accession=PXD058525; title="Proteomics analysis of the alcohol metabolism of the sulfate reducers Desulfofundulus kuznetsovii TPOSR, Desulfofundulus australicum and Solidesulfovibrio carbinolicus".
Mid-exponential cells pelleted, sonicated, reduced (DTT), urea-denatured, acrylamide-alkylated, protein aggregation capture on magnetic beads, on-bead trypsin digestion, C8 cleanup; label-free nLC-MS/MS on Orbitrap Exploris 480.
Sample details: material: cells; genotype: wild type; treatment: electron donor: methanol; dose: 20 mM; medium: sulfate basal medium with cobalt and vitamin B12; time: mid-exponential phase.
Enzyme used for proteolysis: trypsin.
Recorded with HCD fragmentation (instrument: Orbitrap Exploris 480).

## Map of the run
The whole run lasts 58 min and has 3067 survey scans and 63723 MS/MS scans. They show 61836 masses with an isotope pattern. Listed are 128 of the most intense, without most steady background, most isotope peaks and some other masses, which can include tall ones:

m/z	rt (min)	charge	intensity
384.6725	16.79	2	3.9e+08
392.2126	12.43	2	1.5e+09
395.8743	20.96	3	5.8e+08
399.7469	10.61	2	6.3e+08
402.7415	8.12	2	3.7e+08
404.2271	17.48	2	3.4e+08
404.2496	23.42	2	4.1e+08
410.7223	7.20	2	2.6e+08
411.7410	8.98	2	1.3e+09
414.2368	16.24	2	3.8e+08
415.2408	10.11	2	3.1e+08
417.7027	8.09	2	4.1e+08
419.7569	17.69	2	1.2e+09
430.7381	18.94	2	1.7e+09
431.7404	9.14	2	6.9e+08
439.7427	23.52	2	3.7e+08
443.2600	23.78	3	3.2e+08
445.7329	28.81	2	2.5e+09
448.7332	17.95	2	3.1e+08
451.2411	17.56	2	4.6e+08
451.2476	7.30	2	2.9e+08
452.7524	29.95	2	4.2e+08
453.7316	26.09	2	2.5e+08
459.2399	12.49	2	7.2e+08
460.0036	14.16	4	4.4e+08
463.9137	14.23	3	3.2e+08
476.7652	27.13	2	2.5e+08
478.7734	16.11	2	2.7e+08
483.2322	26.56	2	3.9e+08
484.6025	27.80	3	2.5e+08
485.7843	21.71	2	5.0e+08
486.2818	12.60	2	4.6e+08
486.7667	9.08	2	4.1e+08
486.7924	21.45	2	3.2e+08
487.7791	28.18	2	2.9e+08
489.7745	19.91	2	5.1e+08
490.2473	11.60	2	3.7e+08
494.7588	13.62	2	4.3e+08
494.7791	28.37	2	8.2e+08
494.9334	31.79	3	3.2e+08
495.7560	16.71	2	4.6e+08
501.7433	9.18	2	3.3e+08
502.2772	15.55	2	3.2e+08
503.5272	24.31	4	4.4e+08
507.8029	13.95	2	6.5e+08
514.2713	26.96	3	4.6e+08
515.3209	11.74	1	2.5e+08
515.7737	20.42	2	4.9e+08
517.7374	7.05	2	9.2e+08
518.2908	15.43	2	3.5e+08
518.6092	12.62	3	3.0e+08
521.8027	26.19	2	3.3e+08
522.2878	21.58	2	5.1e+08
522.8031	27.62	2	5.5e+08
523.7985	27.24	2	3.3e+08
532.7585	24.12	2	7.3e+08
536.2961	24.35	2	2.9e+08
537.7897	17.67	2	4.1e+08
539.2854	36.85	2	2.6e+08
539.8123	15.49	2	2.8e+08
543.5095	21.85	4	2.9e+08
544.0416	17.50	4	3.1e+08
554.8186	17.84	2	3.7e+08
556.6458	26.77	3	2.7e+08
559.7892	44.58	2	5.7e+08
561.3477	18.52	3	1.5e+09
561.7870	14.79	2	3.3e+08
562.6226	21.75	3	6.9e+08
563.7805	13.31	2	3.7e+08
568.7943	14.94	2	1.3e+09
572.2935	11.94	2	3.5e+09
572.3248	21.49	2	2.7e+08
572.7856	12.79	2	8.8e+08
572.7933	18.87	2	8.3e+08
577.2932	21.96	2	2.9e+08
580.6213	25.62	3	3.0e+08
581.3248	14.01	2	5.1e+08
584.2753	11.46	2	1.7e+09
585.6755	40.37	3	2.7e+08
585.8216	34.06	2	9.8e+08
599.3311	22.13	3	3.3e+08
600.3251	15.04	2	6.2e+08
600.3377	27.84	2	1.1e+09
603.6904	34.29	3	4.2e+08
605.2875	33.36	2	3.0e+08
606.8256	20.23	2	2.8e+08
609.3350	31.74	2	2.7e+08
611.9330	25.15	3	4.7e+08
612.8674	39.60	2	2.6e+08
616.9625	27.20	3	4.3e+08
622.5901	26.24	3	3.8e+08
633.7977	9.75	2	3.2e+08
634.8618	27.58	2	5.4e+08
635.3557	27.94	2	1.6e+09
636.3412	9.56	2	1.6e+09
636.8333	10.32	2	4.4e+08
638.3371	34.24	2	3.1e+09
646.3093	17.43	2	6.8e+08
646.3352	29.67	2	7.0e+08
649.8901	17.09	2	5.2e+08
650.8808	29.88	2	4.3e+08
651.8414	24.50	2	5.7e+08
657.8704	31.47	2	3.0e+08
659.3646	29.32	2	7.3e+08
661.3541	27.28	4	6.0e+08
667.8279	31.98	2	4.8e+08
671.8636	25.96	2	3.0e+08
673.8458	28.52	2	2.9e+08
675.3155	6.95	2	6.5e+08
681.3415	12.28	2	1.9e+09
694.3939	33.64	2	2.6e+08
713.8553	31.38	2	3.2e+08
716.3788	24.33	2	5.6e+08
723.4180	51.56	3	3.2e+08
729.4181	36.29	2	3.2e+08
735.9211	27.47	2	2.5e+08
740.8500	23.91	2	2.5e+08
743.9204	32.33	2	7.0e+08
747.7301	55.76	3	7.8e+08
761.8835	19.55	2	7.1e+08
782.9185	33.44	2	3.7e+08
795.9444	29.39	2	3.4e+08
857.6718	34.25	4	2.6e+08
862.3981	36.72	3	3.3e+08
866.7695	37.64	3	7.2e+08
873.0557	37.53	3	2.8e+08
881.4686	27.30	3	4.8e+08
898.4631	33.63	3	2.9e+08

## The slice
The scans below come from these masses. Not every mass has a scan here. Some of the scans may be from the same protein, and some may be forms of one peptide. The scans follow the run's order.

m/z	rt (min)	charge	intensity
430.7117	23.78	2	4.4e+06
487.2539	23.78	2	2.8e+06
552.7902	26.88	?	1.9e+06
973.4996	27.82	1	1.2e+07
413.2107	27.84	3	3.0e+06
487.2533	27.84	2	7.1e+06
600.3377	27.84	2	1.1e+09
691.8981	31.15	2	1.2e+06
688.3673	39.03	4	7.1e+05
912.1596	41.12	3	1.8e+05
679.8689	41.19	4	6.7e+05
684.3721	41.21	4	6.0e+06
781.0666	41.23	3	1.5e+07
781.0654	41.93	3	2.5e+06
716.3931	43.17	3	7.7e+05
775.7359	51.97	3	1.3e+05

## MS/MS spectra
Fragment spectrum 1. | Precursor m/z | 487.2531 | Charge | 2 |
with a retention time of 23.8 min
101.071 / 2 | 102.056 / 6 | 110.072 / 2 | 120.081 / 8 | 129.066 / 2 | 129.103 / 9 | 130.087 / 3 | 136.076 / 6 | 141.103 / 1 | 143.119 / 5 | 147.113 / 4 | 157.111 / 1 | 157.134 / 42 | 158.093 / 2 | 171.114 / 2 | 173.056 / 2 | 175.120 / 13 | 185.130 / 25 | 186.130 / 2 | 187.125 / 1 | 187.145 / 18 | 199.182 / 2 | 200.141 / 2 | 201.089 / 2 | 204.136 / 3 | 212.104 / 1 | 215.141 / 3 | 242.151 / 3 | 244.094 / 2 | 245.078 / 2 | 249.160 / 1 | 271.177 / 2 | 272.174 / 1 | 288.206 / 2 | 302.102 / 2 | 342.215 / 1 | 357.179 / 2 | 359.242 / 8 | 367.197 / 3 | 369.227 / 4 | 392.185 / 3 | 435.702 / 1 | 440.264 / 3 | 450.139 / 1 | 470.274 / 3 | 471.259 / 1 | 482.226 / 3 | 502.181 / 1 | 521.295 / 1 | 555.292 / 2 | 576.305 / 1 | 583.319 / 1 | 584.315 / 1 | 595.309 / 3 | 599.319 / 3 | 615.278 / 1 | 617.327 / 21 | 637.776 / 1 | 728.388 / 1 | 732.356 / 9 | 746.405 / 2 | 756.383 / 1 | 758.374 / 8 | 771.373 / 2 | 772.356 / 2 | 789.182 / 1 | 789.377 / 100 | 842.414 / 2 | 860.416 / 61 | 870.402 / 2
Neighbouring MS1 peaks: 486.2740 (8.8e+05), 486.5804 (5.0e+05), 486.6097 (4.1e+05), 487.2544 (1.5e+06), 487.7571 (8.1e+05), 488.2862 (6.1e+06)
Proposed sequence: LAGDEEALR [99%]
Peaks accounted for: 175.120 (y1); 288.206 (y2); 359.242 (y3); 617.327 (y5); 732.356 (y6); 789.377 (y7); 860.416 (y8); 185.130 (b2); 242.151 (b3); 357.179 (b4); 157.111 (y1-H2O); 158.093 (y1-NH3); 271.177 (y2-NH3); 342.215 (y3-NH3); 470.274 (y4-H2O); 471.259 (y4-NH3); 599.319 (y5-H2O); 771.373 (y7-H2O); 772.356 (y7-NH3); 157.134 (a2); 101.071 (internal-AG-CO); 129.066 (internal-AG); 173.056 (internal-GD); 201.089 (internal-EA); 244.094 (internal-AGD); 245.078 (internal-DE); 302.102 (internal-GDE); 102.056 (immonium E)

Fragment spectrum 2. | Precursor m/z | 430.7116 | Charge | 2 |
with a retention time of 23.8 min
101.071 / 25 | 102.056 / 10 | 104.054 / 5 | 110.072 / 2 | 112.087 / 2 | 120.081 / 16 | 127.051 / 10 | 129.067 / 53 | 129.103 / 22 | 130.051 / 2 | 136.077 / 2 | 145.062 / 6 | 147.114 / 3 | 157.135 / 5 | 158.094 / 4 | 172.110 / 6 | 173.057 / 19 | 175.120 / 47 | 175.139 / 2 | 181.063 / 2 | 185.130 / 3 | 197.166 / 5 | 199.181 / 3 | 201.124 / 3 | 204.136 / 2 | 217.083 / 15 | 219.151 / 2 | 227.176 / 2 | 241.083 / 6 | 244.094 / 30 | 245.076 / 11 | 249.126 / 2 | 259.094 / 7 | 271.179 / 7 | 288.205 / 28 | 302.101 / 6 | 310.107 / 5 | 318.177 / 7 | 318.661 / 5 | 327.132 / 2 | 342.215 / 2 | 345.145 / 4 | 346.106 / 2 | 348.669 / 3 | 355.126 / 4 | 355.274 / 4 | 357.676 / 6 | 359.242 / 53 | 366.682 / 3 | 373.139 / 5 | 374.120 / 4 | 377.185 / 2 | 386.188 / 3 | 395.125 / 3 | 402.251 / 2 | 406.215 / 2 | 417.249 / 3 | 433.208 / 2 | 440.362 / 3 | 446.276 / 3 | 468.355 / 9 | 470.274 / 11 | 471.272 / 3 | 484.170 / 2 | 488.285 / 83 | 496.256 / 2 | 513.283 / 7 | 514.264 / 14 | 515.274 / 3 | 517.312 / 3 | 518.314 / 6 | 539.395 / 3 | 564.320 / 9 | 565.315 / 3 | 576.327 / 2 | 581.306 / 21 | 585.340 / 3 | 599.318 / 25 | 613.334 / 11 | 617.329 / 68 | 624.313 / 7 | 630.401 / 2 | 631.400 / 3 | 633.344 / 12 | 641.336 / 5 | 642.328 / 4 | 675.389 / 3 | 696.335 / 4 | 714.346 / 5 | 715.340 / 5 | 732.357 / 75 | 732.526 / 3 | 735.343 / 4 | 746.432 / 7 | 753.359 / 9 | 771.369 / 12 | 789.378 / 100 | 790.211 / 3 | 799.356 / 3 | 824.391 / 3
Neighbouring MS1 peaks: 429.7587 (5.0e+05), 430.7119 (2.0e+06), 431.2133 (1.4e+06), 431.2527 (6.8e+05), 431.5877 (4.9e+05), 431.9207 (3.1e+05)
Against scan 1, this peptide measures about 113.08 Da lighter. The two peak together, so the shorter may have broken off the longer in the ion source. The peaks in common include scan 1's y1, y2, y3, y5, y6 and y7. Moved by the same mass: scan 1's b3 to 129.067 (b2 here), b4 to 244.094 (b3 here).
Proposed sequence: AGDEEALR [99%]
Peaks accounted for: 175.120 (y1); 288.205 (y2); 359.242 (y3); 488.285 (y4); 617.329 (y5); 732.357 (y6); 366.682 (y6++); 789.378 (y7); 129.067 (b2); 244.094 (b3); 373.139 (b4); 158.094 (y1-NH3); 271.179 (y2-NH3); 342.215 (y3-NH3); 470.274 (y4-H2O); 599.318 (y5-H2O); 714.346 (y6-H2O); 357.676 (y6-H2O++); 771.369 (y7-H2O); 386.188 (y7-H2O++); 355.126 (b4-H2O); 484.170 (b5-H2O); 101.071 (a2); 345.145 (a4); 145.062 (internal-GD-CO); 157.135 (internal-AL-CO); 173.057 (internal-GD); 185.130 (internal-AL); 241.083 (internal-EE-H2O); 259.094 (internal-EE); 302.101 (internal-GDE); 374.120 (internal-DEE); 102.056 (immonium E); 112.087 (immonium R-NH3)

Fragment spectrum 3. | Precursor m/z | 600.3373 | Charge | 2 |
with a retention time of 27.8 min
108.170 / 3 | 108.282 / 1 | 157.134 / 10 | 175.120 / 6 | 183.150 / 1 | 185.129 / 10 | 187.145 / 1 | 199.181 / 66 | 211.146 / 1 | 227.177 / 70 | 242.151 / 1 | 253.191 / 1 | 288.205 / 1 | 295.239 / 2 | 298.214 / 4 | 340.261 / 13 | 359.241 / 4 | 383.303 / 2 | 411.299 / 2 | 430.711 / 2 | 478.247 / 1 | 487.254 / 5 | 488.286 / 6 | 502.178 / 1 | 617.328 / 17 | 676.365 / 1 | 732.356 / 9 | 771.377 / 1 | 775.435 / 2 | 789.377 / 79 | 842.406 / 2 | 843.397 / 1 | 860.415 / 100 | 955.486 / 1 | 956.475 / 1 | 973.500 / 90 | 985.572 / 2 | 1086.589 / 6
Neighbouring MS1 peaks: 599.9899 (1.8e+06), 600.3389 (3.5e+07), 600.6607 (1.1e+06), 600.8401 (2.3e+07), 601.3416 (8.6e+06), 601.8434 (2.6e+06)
Relative to scan 1, this peptide measures about 226.17 Da heavier. Shared peaks include scan 1's y1, y2, y3, y5, y6, y7 and y8. Moved by the same mass: that scan's b2 to 411.299 (b4 here).
Proposed sequence: LLLAGDEEALR [99%]
Peaks accounted for: 175.120 (y1); 288.205 (y2); 359.241 (y3); 488.286 (y4); 617.328 (y5); 732.356 (y6); 789.377 (y7); 860.415 (y8); 430.711 (y8++); 973.500 (y9); 487.254 (y9++); 1086.589 (y10); 227.177 (b2); 340.261 (b3); 411.299 (b4); 842.406 (y8-H2O); 955.486 (y9-H2O); 956.475 (y9-NH3); 478.247 (y9-H2O++); 199.181 (a2); 383.303 (a4); 157.134 (internal-LA-CO); 185.129 (internal-LA); 242.151 (internal-LAG); 298.214 (internal-LLA)

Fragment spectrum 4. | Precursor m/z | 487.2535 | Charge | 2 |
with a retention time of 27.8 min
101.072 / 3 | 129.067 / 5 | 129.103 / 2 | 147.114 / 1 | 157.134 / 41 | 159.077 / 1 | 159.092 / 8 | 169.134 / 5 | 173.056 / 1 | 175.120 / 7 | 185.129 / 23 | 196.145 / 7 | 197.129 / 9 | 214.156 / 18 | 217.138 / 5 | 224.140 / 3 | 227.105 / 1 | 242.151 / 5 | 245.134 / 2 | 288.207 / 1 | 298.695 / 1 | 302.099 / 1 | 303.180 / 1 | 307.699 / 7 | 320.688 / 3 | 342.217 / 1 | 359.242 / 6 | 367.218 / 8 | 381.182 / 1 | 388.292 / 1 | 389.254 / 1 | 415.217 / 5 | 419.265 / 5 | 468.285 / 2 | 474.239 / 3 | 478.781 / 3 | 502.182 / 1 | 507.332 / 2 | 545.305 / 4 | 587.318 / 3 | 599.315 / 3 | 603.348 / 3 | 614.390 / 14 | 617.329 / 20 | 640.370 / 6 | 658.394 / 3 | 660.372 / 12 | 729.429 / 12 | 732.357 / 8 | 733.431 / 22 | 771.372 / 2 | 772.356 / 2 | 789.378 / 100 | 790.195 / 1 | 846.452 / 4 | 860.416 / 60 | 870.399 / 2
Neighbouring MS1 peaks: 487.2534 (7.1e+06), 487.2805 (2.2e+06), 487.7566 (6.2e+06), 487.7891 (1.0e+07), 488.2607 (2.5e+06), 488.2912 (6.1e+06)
Same precursor as scan 1, but 4 min later. Recurring here: scan 1's b3, y1, y2, y3, y5, y6, y7 and y8.
Proposed sequence: LAGDEEALR [99%]
Peaks accounted for: 175.120 (y1); 288.207 (y2); 359.242 (y3); 617.329 (y5); 732.357 (y6); 789.378 (y7); 860.416 (y8); 185.129 (b2); 242.151 (b3); 342.217 (y3-NH3); 599.315 (y5-H2O); 771.372 (y7-H2O); 772.356 (y7-NH3); 224.140 (b3-H2O); 157.134 (a2); 214.156 (a3); 101.072 (internal-AG-CO); 129.067 (internal-AG); 173.056 (internal-GD); 302.099 (internal-GDE)

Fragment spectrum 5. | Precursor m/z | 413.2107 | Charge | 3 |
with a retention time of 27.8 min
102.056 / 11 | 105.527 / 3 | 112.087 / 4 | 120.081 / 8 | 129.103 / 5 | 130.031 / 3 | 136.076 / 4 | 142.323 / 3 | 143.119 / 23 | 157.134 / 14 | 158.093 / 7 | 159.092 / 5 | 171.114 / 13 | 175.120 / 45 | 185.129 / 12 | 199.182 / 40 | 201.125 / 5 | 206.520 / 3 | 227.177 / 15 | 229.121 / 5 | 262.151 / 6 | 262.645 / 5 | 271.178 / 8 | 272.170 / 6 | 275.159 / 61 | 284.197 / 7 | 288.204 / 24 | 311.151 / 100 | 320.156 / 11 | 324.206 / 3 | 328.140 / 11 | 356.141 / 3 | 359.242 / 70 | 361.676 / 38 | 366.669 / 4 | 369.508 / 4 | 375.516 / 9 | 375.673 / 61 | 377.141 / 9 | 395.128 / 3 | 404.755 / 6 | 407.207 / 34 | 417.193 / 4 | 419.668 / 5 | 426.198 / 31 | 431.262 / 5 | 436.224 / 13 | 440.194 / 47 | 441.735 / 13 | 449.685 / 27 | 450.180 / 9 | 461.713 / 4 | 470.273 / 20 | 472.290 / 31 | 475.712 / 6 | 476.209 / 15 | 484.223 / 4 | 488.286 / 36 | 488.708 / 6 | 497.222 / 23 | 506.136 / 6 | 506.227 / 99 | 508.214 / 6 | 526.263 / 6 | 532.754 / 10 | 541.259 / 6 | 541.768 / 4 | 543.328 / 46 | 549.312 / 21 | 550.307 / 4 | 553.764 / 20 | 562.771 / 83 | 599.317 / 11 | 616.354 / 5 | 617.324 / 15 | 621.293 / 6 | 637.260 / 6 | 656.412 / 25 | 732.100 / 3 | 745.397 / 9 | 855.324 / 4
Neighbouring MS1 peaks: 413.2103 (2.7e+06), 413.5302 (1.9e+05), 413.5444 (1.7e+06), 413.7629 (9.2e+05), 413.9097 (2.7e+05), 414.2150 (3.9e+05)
Against scan 3, this peptide measures about 37.95 Da heavier. Recurring here: that scan's b2, y1, y2, y3, y4 and y5. Shifted by that mass, divided by the ion's charge: that scan's y8++ to 449.685, y9++ to 506.227.
Proposed sequence: LLLAGDEEALR + a calcium ion in place of two protons (+37.947 Da) (site open) [90%]
Peaks accounted for: 175.120 (y1); 288.204 (y2); 359.242 (y3); 488.286 (y4); 617.324 (y5); 449.685 (y8++); 506.227 (y9++); 562.771 (y10++); 375.516 (y10+++); 227.177 (b2); 621.293 (b6); 158.093 (y1-NH3); 271.178 (y2-NH3); 470.273 (y4-H2O); 599.317 (y5-H2O); 377.141 (y6-NH3++); 497.222 (y9-H2O++); 553.764 (y10-H2O++); 199.182 (a2); 407.207 (parent-H2O+++); 157.134 (internal-LA-CO); 185.129 (internal-LA); 395.128 (internal-LAGD[+37.9469]); 102.056 (immonium E); 112.087 (immonium R-NH3)

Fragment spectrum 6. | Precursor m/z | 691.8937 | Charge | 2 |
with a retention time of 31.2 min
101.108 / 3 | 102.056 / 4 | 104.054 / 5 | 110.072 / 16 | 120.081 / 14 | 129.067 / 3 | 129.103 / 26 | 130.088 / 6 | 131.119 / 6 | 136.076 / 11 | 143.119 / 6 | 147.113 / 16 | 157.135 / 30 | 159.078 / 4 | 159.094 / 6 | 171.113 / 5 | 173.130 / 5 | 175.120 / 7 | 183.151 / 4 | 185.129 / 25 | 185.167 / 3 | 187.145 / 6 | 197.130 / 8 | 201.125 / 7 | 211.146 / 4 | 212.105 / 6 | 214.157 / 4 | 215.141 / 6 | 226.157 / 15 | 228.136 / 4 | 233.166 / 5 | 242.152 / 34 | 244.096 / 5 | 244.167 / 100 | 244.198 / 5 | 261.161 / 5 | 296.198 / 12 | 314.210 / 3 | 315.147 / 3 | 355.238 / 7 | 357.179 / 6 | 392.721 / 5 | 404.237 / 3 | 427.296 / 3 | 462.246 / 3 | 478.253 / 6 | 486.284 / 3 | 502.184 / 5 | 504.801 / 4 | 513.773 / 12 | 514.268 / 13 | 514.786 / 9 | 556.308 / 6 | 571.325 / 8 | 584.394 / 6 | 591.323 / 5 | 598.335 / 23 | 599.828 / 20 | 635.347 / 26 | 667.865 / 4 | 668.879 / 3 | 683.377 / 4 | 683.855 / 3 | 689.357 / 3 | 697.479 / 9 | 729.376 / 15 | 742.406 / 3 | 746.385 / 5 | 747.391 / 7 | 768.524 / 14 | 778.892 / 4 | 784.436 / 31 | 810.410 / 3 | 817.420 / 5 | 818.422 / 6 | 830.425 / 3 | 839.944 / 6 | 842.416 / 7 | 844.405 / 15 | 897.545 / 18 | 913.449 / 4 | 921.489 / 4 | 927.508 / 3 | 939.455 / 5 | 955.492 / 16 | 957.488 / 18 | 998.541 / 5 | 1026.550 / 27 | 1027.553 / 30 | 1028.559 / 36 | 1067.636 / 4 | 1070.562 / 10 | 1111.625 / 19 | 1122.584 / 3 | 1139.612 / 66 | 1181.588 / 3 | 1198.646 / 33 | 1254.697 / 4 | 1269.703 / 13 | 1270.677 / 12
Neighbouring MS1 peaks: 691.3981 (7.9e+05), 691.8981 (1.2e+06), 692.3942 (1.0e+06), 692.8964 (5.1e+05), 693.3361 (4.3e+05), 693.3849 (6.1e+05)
Compared with scan 4, the neutral mass is about 409.28 Da heavier. The peaks in common include scan 4's b2 and b3. Shifted by that mass: scan 4's y1 to 584.394 (y5 here), y2 to 697.479 (y6 here), y3 to 768.524 (y7 here), y7 to 1198.646 (y11 here), y8 to 1269.703 (y12 here).
Proposed sequence: LAGDEEALRALPK [99%]
Peaks accounted for: 147.113 (y1); 244.167 (y2); 584.394 (y5); 697.479 (y6); 768.524 (y7); 897.545 (y8); 571.325 (y10++); 1198.646 (y11); 599.828 (y11++); 1269.703 (y12); 635.347 (y12++); 185.129 (b2); 242.152 (b3); 357.179 (b4); 955.492 (b9); 478.253 (b9++); 513.773 (b10++); 1139.612 (b11); 129.103 (y1-H2O); 130.088 (y1-NH3); 226.157 (y2-H2O); 504.801 (y9-H2O++); 591.323 (y11-NH3++); 1122.584 (b11-NH3); 157.135 (a2); 214.157 (a3); 1111.625 (a11); 683.377 (parent-NH3++); 129.067 (internal-AG); 183.151 (internal-LP-CO); 211.146 (internal-LP); 244.096 (internal-AGD); 101.108 (immonium K); 102.056 (immonium E)

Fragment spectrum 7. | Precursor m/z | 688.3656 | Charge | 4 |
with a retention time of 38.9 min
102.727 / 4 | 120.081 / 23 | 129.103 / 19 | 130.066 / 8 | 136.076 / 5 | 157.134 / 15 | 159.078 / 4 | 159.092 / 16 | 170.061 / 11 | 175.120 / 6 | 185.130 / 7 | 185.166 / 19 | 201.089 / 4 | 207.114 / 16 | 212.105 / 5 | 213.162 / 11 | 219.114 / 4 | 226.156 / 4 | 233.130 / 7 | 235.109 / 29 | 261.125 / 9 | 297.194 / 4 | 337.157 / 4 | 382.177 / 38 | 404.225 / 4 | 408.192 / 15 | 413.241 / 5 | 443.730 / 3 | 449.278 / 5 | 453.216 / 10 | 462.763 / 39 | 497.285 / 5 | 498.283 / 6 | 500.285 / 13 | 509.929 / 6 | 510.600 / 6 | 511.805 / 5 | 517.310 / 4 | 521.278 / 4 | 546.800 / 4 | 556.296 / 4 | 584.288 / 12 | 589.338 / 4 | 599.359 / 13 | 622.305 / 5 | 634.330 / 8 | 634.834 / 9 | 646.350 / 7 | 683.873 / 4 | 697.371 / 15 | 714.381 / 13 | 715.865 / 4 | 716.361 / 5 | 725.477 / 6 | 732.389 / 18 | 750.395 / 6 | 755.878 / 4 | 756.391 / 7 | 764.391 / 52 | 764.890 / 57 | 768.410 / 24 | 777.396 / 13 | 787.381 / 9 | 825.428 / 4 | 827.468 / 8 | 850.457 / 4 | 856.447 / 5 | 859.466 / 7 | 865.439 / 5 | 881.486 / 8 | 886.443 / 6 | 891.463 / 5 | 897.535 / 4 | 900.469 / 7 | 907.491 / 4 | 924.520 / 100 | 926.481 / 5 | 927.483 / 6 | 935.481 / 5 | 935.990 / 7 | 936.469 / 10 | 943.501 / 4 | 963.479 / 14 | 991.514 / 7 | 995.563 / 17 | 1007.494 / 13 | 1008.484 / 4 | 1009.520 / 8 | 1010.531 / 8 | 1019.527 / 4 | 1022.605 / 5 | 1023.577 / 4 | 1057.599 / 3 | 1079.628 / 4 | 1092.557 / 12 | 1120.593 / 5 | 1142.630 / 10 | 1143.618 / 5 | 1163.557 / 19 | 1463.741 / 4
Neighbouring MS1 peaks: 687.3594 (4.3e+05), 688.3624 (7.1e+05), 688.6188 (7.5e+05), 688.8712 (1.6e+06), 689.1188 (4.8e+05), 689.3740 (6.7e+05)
Proposed sequence: ALPKGDWIAGTIPYFIAADKGGM[+15.9949]VSR [99%]
Peaks accounted for: 175.120 (y1); 622.305 (y6); 750.395 (y7); 865.439 (y8); 936.469 (y9); 1007.494 (y10); 1120.593 (y11); 634.330 (y12++); 715.865 (y13++); 764.391 (y14++); 509.929 (y14+++); 935.481 (y18++); 185.130 (b2); 768.410 (b7); 881.486 (b8); 943.501 (b18++); 859.466 (b25+++); 732.389 (y7-H2O); 755.878 (y14-NH3++); 891.463 (y17-NH3++); 926.481 (y18-H2O++); 546.800 (b11-H2O++); 157.134 (a2); 683.873 (parent-H2O++++); 408.192 (internal-PYF); 521.278 (internal-IPYF); 584.288 (internal-PKGDW); 697.371 (internal-PKGDWI); 120.081 (immonium F); 136.076 (immonium Y); 159.092 (immonium W); 634.834 (y12++ 13C); 716.361 (y13++ 13C); 764.890 (y14++ 13C); 935.990 (y18++ 13C)

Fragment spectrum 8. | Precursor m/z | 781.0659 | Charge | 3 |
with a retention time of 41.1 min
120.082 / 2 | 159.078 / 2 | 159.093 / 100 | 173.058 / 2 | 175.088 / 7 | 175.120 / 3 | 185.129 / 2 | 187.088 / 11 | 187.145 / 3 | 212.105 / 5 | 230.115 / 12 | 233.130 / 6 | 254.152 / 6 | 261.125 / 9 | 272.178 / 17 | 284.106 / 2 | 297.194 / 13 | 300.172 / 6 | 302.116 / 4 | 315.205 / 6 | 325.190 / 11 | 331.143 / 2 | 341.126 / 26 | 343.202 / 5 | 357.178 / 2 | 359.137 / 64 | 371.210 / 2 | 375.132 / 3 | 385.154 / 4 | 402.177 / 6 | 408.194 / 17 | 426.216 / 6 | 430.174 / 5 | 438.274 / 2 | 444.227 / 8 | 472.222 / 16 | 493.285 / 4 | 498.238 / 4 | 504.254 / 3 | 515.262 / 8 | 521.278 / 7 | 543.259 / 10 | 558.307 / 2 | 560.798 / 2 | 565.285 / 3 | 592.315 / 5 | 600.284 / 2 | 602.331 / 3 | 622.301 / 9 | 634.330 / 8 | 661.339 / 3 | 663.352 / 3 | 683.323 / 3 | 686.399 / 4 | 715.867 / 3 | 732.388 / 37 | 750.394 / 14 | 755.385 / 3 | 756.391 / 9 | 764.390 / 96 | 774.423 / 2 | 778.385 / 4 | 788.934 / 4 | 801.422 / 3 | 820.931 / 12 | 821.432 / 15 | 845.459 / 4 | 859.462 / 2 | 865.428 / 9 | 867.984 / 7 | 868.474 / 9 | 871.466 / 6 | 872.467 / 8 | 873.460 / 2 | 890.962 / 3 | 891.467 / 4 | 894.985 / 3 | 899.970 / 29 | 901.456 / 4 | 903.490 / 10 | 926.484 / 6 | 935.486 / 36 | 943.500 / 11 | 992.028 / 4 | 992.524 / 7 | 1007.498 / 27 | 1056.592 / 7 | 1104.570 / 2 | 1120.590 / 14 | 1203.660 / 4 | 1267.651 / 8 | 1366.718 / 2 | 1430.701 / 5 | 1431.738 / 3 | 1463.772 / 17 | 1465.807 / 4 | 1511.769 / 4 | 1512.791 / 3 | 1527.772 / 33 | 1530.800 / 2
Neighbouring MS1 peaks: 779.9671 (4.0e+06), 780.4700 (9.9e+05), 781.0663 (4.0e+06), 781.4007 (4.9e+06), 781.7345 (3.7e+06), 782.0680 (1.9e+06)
Compared with scan 7, the neutral mass is about 409.26 Da lighter. Recurring here: that scan's y7, y8, y10, y11, y12++, y13++, y14++ and y18++. Shifted by that mass: that scan's b8 to 472.222 (b4 here).
Proposed sequence: GDWIAGTIPYFIAADKGGM[+15.9949]VSR [99%]
Peaks accounted for: 175.120 (y1); 565.285 (y5); 622.301 (y6); 750.394 (y7); 865.428 (y8); 1007.498 (y10); 504.254 (y10++); 1120.590 (y11); 560.798 (y11++); 1267.651 (y12); 634.330 (y12++); 1430.701 (y13); 715.867 (y13++); 1527.772 (y14); 764.390 (y14++); 820.931 (y15++); 871.466 (y16++); 899.970 (y17++); 935.486 (y18++); 992.028 (y19++); 173.058 (b2); 359.137 (b3); 472.222 (b4); 543.259 (b5); 600.284 (b6); 558.307 (y6-CH4SO); 686.399 (y7-CH4SO); 732.388 (y7-H2O); 801.422 (y8-CH4SO); 872.467 (y9-CH4SO); 943.500 (y10-CH4SO); 1056.592 (y11-CH4SO); 1203.660 (y12-CH4SO); 602.331 (y12-CH4SO++); 1366.718 (y13-CH4SO); 1463.772 (y14-CH4SO); 755.385 (y14-H2O++); 788.934 (y15-CH4SO++); 890.962 (y17-H2O++); 891.467 (y17-NH3++); 903.490 (y18-CH4SO++); 926.484 (y18-H2O++); 341.126 (b3-H2O); 683.323 (b7-H2O); 331.143 (a3); 444.227 (a4); 515.262 (a5); 159.078 (internal-GT); 185.129 (internal-IA); 212.105 (internal-AGT-H2O); 230.115 (internal-AGT); 233.130 (internal-PY-CO); 261.125 (internal-PY); 272.178 (internal-WI-CO); 300.172 (internal-WI); 302.116 (internal-DW); 343.202 (internal-IAGT); 371.210 (internal-WIA); 408.194 (internal-PYF); 521.278 (internal-IPYF); 592.315 (internal-PYFIA); 663.352 (internal-PYFIAA); 120.082 (immonium F); 159.093 (immonium W); 821.432 (y15++ 13C); 992.524 (y19++ 13C)

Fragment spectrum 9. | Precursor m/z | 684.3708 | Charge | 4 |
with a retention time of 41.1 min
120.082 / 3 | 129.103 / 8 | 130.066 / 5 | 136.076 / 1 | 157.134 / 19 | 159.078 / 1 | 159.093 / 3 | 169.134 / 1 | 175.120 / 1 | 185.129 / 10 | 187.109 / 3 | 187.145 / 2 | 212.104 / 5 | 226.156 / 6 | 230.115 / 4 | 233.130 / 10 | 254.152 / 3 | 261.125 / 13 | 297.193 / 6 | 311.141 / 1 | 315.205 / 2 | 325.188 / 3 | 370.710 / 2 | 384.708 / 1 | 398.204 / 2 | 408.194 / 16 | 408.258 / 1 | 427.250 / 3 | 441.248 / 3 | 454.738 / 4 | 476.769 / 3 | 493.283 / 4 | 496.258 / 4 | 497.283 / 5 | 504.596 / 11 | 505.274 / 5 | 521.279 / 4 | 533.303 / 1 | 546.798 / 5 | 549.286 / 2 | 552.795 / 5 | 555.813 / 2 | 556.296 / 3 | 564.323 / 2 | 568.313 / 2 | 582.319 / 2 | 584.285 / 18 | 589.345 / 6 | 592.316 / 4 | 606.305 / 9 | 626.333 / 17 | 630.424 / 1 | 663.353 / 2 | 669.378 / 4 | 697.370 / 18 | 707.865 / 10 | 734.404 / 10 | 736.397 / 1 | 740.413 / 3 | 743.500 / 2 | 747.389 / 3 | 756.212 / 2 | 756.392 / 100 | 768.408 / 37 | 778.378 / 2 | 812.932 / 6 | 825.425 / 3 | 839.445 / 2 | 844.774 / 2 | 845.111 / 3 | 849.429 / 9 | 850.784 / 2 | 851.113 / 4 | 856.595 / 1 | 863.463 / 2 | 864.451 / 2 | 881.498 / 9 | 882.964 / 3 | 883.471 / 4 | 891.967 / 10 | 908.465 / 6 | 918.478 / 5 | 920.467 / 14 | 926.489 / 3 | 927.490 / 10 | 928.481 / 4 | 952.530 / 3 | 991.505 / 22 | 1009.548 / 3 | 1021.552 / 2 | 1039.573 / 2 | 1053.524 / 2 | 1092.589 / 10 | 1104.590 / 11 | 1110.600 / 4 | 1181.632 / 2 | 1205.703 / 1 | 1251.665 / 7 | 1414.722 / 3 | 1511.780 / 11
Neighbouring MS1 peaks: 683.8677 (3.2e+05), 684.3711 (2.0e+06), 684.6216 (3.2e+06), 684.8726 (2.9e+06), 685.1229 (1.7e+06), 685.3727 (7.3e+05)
Against scan 7, the neutral mass is about 15.98 Da lighter. Shared peaks include that scan's b2, b7, b8 and y1. Shifted by that mass, divided by the ion's charge: scan 7's y7 to 734.404, y10 to 991.505, y11 to 1104.590, y12++ to 626.333, y13++ to 707.865.
Proposed sequence: ALPKGDWIAGTIPYFIAADKGGMVSR [99%]
Peaks accounted for: 175.120 (y1); 549.286 (y5); 606.305 (y6); 734.404 (y7); 849.429 (y8); 920.467 (y9); 991.505 (y10); 496.258 (y10++); 1104.590 (y11); 552.795 (y11++); 1251.665 (y12); 626.333 (y12++); 1414.722 (y13); 707.865 (y13++); 1511.780 (y14); 756.392 (y14++); 504.596 (y14+++); 812.932 (y15++); 863.463 (y16++); 891.967 (y17++); 927.490 (y18++); 850.784 (y24+++); 185.129 (b2); 768.408 (b7); 384.708 (b7++); 881.498 (b8); 441.248 (b8++); 952.530 (b9); 476.769 (b9++); 1009.548 (b10); 505.274 (b10++); 1110.600 (b11); 747.389 (y14-H2O++); 882.964 (y17-H2O++); 918.478 (y18-H2O++); 564.323 (b6-H2O); 1092.589 (b11-H2O); 546.798 (b11-H2O++); 157.134 (a2); 740.413 (a7); 159.078 (internal-GT); 187.109 (internal-VS); 212.104 (internal-AGT-H2O); 226.156 (internal-PK); 230.115 (internal-AGT); 233.130 (internal-PY-CO); 261.125 (internal-PY); 311.141 (internal-YF); 398.204 (internal-PKGD); 408.194 (internal-PYF); 521.279 (internal-IPYF); 584.285 (internal-PKGDW); 592.316 (internal-PYFIA); 663.353 (internal-PYFIAA); 697.370 (internal-PKGDWI); 120.082 (immonium F); 136.076 (immonium Y); 159.093 (immonium W); 851.113 (y24+++ 13C); 883.471 (y17-H2O++ 13C)

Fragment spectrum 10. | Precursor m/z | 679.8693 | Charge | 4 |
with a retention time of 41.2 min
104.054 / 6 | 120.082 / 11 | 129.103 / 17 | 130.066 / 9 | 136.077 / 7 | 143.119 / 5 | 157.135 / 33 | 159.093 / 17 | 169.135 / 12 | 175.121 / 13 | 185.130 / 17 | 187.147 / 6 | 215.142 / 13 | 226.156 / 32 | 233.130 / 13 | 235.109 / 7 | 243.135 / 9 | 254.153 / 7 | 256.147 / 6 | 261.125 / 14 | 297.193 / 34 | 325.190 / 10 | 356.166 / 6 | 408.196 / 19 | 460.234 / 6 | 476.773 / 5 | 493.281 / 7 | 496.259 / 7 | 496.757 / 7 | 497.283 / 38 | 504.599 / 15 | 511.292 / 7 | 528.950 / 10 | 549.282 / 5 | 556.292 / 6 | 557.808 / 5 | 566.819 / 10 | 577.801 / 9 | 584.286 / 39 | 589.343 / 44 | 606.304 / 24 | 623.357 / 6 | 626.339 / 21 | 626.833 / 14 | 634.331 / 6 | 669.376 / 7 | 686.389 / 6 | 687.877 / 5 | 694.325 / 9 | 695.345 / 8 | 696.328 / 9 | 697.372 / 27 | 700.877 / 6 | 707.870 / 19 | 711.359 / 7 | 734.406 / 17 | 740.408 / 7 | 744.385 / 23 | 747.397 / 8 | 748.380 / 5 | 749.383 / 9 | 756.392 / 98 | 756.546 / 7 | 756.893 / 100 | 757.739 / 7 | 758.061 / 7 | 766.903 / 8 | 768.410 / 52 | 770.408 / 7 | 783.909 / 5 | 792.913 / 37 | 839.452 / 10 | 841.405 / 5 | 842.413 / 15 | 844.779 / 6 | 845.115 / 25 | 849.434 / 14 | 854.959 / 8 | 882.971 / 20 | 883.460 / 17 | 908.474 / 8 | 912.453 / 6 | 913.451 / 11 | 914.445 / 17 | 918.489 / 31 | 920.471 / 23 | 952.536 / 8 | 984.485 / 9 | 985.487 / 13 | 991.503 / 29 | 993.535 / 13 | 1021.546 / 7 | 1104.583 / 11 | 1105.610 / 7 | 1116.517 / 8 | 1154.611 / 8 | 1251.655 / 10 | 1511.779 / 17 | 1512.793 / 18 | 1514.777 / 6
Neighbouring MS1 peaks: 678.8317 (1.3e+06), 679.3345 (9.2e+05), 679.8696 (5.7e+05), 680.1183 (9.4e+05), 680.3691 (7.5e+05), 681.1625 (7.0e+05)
Relative to scan 9, the neutral mass is about 18.01 Da lighter. Recurring here: scan 9's y10++, y11, y12, y12++, y13++, y14, y14++ and y14+++. Moved by the same mass, divided by the ion's charge: scan 9's y17++ to 882.971, y18++ to 918.489, y24+++ to 844.779.
Proposed sequence: ALPKGDWIAGT[-18.0106]IPYFIAADKGGMVSR [85%]
Peaks accounted for: 175.121 (y1); 549.282 (y5); 606.304 (y6); 734.406 (y7); 849.434 (y8); 920.471 (y9); 991.503 (y10); 496.259 (y10++); 1104.583 (y11); 1251.655 (y12); 626.339 (y12++); 707.870 (y13++); 1511.779 (y14); 756.392 (y14++); 504.599 (y14+++); 882.971 (y17++); 918.489 (y18++); 844.779 (y24+++); 185.130 (b2); 768.410 (b7); 952.536 (b9); 476.773 (b9++); 747.397 (y14-H2O++); 854.959 (b16-NH3++); 157.135 (a2); 254.153 (internal-GT[-18.0106]I); 325.190 (internal-IAGT[-18.0106]); 408.196 (internal-PYF); 584.286 (internal-PKGDW); 697.372 (internal-PKGDWI); 104.054 (immonium M); 120.082 (immonium F); 136.077 (immonium Y); 159.093 (immonium W); 496.757 (y10++ 13C); 756.893 (y14++ 13C); 1512.793 (y14 13C)

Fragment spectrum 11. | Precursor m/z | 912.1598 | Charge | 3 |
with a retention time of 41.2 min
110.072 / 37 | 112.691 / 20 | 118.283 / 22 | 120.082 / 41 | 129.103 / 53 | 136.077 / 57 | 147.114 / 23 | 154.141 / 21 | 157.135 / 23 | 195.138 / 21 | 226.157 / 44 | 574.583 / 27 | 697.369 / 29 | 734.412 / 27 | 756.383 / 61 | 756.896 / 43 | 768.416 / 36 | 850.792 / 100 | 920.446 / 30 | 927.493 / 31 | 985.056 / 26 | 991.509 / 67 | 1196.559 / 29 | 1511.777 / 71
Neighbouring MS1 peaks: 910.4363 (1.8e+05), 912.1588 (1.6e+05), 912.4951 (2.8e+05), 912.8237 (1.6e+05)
The same neutral mass as scan 9, at another charge and at about the same time. Recurring here: scan 9's b7, y7, y9, y10, y14, y14++ and y18++.
Proposed sequence: ALPKGDWIAGTIPYFIAADKGGMVSR [60%]
Peaks accounted for: 734.412 (y7); 920.446 (y9); 991.509 (y10); 1511.777 (y14); 756.383 (y14++); 927.493 (y18++); 768.416 (b7); 157.135 (a2); 226.157 (internal-PK); 697.369 (internal-PKGDWI); 120.082 (immonium F); 136.077 (immonium Y)

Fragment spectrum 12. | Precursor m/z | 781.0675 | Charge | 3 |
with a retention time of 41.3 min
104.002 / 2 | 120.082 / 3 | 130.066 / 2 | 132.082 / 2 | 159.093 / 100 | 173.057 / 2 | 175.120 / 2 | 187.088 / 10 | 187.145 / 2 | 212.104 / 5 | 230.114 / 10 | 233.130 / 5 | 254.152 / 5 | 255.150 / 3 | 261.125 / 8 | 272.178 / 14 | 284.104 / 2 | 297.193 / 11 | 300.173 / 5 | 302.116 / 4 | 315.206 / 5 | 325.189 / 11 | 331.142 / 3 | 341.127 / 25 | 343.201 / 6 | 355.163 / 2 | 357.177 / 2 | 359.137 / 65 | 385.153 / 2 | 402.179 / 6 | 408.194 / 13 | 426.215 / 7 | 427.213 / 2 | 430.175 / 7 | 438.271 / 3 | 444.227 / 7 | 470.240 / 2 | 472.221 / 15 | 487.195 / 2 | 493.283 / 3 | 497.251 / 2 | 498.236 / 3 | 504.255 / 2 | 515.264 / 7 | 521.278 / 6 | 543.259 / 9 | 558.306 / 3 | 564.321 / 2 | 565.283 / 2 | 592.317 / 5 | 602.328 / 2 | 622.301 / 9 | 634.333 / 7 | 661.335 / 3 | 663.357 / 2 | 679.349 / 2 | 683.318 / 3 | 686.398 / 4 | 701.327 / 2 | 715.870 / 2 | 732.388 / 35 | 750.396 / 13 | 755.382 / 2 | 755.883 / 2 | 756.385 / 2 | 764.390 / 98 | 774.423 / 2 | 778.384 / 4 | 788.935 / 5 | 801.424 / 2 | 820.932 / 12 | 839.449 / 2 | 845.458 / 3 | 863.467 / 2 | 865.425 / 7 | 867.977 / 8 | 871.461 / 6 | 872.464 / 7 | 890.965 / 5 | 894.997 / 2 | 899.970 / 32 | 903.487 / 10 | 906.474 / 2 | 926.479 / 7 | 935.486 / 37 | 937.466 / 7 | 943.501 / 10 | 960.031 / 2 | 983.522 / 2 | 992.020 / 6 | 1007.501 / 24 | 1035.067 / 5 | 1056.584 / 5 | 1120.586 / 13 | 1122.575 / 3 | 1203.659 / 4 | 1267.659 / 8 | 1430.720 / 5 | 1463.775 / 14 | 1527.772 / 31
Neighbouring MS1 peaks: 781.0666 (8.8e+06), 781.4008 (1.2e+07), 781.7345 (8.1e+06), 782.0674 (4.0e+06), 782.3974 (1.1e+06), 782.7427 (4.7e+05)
The same precursor as scan 8 and at about the same time. Recurring here: scan 8's y13++, y14, y14++, y15++, y16++, y17++, y18++ and y19++.
Proposed sequence: GDWIAGTIPYFIAADKGGM[+15.9949]VSR [99%]
Peaks accounted for: 175.120 (y1); 565.283 (y5); 622.301 (y6); 750.396 (y7); 865.425 (y8); 1007.501 (y10); 504.255 (y10++); 1120.586 (y11); 1267.659 (y12); 634.333 (y12++); 1430.720 (y13); 715.870 (y13++); 1527.772 (y14); 764.390 (y14++); 820.932 (y15++); 871.461 (y16++); 899.970 (y17++); 935.486 (y18++); 992.020 (y19++); 173.057 (b2); 359.137 (b3); 472.221 (b4); 543.259 (b5); 701.327 (b7); 558.306 (y6-CH4SO); 686.398 (y7-CH4SO); 732.388 (y7-H2O); 801.424 (y8-CH4SO); 872.464 (y9-CH4SO); 943.501 (y10-CH4SO); 1056.584 (y11-CH4SO); 1203.659 (y12-CH4SO); 602.328 (y12-CH4SO++); 1463.775 (y14-CH4SO); 755.382 (y14-H2O++); 755.883 (y14-NH3++); 788.935 (y15-CH4SO++); 890.965 (y17-H2O++); 903.487 (y18-CH4SO++); 926.479 (y18-H2O++); 960.031 (y19-CH4SO++); 983.522 (y19-NH3++); 341.127 (b3-H2O); 683.318 (b7-H2O); 331.142 (a3); 444.227 (a4); 515.264 (a5); 212.104 (internal-AGT-H2O); 230.114 (internal-AGT); 233.130 (internal-PY-CO); 261.125 (internal-PY); 272.178 (internal-WI-CO); 300.173 (internal-WI); 302.116 (internal-DW); 343.201 (internal-IAGT); 408.194 (internal-PYF); 521.278 (internal-IPYF); 592.317 (internal-PYFIA); 663.357 (internal-PYFIAA); 120.082 (immonium F); 159.093 (immonium W); 756.385 (y14-NH3++ 13C)

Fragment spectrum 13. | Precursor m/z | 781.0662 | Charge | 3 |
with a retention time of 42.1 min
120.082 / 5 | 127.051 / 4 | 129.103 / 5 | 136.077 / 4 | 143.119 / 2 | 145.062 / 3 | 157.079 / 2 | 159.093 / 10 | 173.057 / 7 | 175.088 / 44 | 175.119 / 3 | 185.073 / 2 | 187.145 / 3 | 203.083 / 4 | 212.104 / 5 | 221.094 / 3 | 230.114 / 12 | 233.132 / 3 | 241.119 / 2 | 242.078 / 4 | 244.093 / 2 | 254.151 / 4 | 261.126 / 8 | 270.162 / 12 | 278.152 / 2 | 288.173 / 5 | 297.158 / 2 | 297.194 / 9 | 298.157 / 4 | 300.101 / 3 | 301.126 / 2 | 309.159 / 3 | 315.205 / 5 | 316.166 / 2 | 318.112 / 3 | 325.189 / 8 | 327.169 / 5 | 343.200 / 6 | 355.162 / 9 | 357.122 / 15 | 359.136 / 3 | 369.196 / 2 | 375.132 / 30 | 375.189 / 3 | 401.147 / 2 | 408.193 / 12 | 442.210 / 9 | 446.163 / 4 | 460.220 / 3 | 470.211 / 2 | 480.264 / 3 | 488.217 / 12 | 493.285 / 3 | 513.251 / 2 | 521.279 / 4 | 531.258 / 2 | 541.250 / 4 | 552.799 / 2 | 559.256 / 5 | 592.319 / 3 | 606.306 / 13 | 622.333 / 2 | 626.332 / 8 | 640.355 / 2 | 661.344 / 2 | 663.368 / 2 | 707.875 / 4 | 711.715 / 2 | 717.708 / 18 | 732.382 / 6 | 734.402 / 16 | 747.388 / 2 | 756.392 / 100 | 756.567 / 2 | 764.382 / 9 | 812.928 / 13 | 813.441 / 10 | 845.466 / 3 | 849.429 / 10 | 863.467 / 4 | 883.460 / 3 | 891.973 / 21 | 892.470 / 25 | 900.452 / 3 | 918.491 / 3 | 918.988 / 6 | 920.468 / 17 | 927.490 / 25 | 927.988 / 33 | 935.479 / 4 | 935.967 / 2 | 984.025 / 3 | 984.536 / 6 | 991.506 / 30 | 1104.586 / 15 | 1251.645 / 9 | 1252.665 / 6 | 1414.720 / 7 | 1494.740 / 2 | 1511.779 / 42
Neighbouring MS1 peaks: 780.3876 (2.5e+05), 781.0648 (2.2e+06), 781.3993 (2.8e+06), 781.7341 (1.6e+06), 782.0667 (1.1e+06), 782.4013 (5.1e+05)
Relative to scan 9, the neutral mass is about 393.28 Da lighter. The peaks in common include scan 9's y12++, y13, y14, y14++, y15++, y16++, y17++ and y18++. Shifted by that mass: scan 9's b7 to 375.132 (b3 here), b8 to 488.217 (b4 here), b9 to 559.256 (b5 here).
Proposed sequence: GDW[+15.9949]IAGTIPYFIAADKGGMVSR [90%]
Peaks accounted for: 175.119 (y1); 606.306 (y6); 734.402 (y7); 849.429 (y8); 920.468 (y9); 991.506 (y10); 1104.586 (y11); 552.799 (y11++); 626.332 (y12++); 1414.720 (y13); 1511.779 (y14); 756.392 (y14++); 812.928 (y15++); 863.467 (y16++); 891.973 (y17++); 927.490 (y18++); 984.025 (y19++); 173.057 (b2); 375.132 (b3); 488.217 (b4); 559.256 (b5); 1494.740 (y14-NH3); 747.388 (y14-H2O++); 883.460 (y17-NH3++); 918.491 (y18-H2O++); 357.122 (b3-H2O); 470.211 (b4-H2O); 145.062 (a2); 460.220 (a4); 531.258 (a5); 212.104 (internal-AGT-H2O); 230.114 (internal-AGT); 233.132 (internal-PY-CO); 261.126 (internal-PY); 288.173 (internal-W[+15.9949]I-CO); 316.166 (internal-W[+15.9949]I); 318.112 (internal-DW[+15.9949]); 343.200 (internal-IAGT); 408.193 (internal-PYF); 521.279 (internal-IPYF); 592.319 (internal-PYFIA); 120.082 (immonium F); 136.077 (immonium Y); 159.093 (immonium W); 892.470 (y17++ 13C); 918.988 (y18-H2O++ 13C); 927.988 (y18++ 13C)

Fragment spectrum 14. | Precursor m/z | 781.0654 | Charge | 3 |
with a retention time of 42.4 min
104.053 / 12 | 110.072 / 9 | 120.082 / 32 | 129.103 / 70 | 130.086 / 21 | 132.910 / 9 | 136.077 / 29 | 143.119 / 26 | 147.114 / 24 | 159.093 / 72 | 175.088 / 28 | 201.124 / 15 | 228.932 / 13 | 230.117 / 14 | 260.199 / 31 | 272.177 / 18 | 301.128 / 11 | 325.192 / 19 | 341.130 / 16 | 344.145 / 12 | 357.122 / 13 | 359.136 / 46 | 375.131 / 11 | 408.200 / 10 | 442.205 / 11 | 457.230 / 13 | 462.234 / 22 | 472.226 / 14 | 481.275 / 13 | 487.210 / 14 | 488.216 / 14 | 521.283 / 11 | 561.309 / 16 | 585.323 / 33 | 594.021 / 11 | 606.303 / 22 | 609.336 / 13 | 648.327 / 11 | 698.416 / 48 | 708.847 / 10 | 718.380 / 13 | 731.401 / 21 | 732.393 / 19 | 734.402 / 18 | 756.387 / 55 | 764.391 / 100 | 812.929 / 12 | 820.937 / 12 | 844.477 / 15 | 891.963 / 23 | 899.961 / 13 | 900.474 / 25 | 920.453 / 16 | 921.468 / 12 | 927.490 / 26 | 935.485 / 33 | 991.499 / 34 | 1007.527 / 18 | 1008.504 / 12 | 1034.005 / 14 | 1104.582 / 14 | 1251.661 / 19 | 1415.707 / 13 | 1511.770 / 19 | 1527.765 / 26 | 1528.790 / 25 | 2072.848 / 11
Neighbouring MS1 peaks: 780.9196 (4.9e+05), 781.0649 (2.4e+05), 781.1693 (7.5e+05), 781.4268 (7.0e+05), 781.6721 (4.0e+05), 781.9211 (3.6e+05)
The same precursor as scan 13 and at about the same time. Shared peaks include that scan's y9, y10, y11, y14, y14++, y15++, y17++ and y18++.
Proposed sequence: GDW[+15.9949]IAGTIPYFIAADKGGMVSR [70%]
Peaks accounted for: 606.303 (y6); 734.402 (y7); 920.453 (y9); 991.499 (y10); 1104.582 (y11); 1251.661 (y12); 1511.770 (y14); 756.387 (y14++); 812.929 (y15++); 891.963 (y17++); 927.490 (y18++); 375.131 (b3); 488.216 (b4); 357.122 (b3-H2O); 104.053 (immonium M); 120.082 (immonium F); 136.077 (immonium Y); 159.093 (immonium W)

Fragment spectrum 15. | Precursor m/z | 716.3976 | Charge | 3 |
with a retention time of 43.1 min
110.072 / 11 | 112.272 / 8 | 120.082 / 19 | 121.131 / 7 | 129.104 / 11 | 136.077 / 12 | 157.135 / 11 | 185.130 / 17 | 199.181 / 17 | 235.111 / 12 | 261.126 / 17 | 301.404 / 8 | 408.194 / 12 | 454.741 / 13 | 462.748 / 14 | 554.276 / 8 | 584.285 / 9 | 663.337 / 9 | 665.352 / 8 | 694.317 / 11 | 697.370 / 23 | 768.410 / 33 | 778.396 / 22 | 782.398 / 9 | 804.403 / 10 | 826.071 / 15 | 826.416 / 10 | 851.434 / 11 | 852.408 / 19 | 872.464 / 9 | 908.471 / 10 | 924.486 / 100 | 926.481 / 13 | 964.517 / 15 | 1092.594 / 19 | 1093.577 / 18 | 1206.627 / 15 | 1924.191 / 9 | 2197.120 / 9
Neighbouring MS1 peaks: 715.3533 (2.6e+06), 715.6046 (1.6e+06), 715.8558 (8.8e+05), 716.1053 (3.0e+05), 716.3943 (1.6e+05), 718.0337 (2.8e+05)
Compared with scan 9, this peptide measures about 587.28 Da lighter. Recurring here: that scan's b2 and b7. Moved by the same mass, divided by the ion's charge: scan 9's y14 to 924.486 (y8 here), y14++ to 462.748 (y8++ here).
Proposed sequence: ALPKGDWIAGTIPYFIAADK [60%]
Peaks accounted for: 924.486 (y8); 462.748 (y8++); 185.130 (b2); 768.410 (b7); 129.104 (y1-H2O); 1092.594 (b11-H2O); 1093.577 (b11-NH3); 157.135 (a2); 261.126 (internal-PY); 408.194 (internal-PYF); 584.285 (internal-PKGDW); 697.370 (internal-PKGDWI); 120.082 (immonium F); 136.077 (immonium Y)

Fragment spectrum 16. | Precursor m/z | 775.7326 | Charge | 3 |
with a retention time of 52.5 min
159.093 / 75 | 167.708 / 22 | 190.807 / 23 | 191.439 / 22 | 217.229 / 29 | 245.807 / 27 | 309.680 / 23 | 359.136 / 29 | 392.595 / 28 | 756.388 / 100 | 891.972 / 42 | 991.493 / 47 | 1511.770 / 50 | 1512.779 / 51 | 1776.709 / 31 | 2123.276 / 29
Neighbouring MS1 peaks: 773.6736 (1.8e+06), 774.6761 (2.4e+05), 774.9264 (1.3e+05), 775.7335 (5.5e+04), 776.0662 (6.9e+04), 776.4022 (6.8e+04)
Against scan 8, this peptide measures about 16.00 Da lighter. Recurring here: scan 8's b3. Moved by the same mass, divided by the ion's charge: scan 8's y10 to 991.493, y14 to 1511.770, y14++ to 756.388, y17++ to 891.972.
Proposed sequence: GDWIAGTIPYFIAADKGGMVSR [60%]
Peaks accounted for: 991.493 (y10); 1511.770 (y14); 756.388 (y14++); 891.972 (y17++); 359.136 (b3); 159.093 (immonium W); 1512.779 (y14 13C)

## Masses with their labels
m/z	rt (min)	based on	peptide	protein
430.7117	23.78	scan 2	AGDEEALR	Uncharacterized protein (A0A4P6HLI5)
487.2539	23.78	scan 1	LAGDEEALR	Uncharacterized protein (A0A4P6HLI5)
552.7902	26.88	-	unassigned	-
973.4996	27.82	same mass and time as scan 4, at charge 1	LAGDEEALR	Uncharacterized protein (A0A4P6HLI5)
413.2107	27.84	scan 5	LLLAGDEEALR, carrying a calcium ion in place of two protons (+37.947 Da) at an undetermined site	Uncharacterized protein (A0A4P6HLI5)
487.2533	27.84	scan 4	LAGDEEALR	Uncharacterized protein (A0A4P6HLI5)
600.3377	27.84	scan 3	LLLAGDEEALR	Uncharacterized protein (A0A4P6HLI5)
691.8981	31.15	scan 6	LAGDEEALRALPK	Uncharacterized protein (A0A4P6HLI5)
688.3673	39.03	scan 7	ALPKGDWIAGTIPYFIAADKGGM[+15.9949]VSR	Uncharacterized protein (A0A4P6HLI5)
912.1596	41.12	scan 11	ALPKGDWIAGTIPYFIAADKGGMVSR (uncertain)	Uncharacterized protein (A0A4P6HLI5), if the peptide is right
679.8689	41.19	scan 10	ALPKGDWIAGT[-18.0106]IPYFIAADKGGMVSR	Uncharacterized protein (A0A4P6HLI5)
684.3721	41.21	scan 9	ALPKGDWIAGTIPYFIAADKGGMVSR	Uncharacterized protein (A0A4P6HLI5)
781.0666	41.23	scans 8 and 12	GDWIAGTIPYFIAADKGGM[+15.9949]VSR	Uncharacterized protein (A0A4P6HLI5)
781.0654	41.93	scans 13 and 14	GDW[+15.9949]IAGTIPYFIAADKGGMVSR	Uncharacterized protein (A0A4P6HLI5)
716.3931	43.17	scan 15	ALPKGDWIAGTIPYFIAADK (uncertain)	Uncharacterized protein (A0A4P6HLI5), if the peptide is right
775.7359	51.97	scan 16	GDWIAGTIPYFIAADKGGMVSR (uncertain)	Uncharacterized protein (A0A4P6HLI5), if the peptide is right

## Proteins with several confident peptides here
- Scans 1, 2, 3, 4, 5, 6, 7, 8, 9, 10, 12 and 13: 6 peptides of Uncharacterized protein (C3Y92_01315, A0A4P6HLI5, Solidesulfovibrio carbinolicus). These scans cover residues 21-57 of its 333 residues. Scans 11, 14, 15 and 16 may belong here too.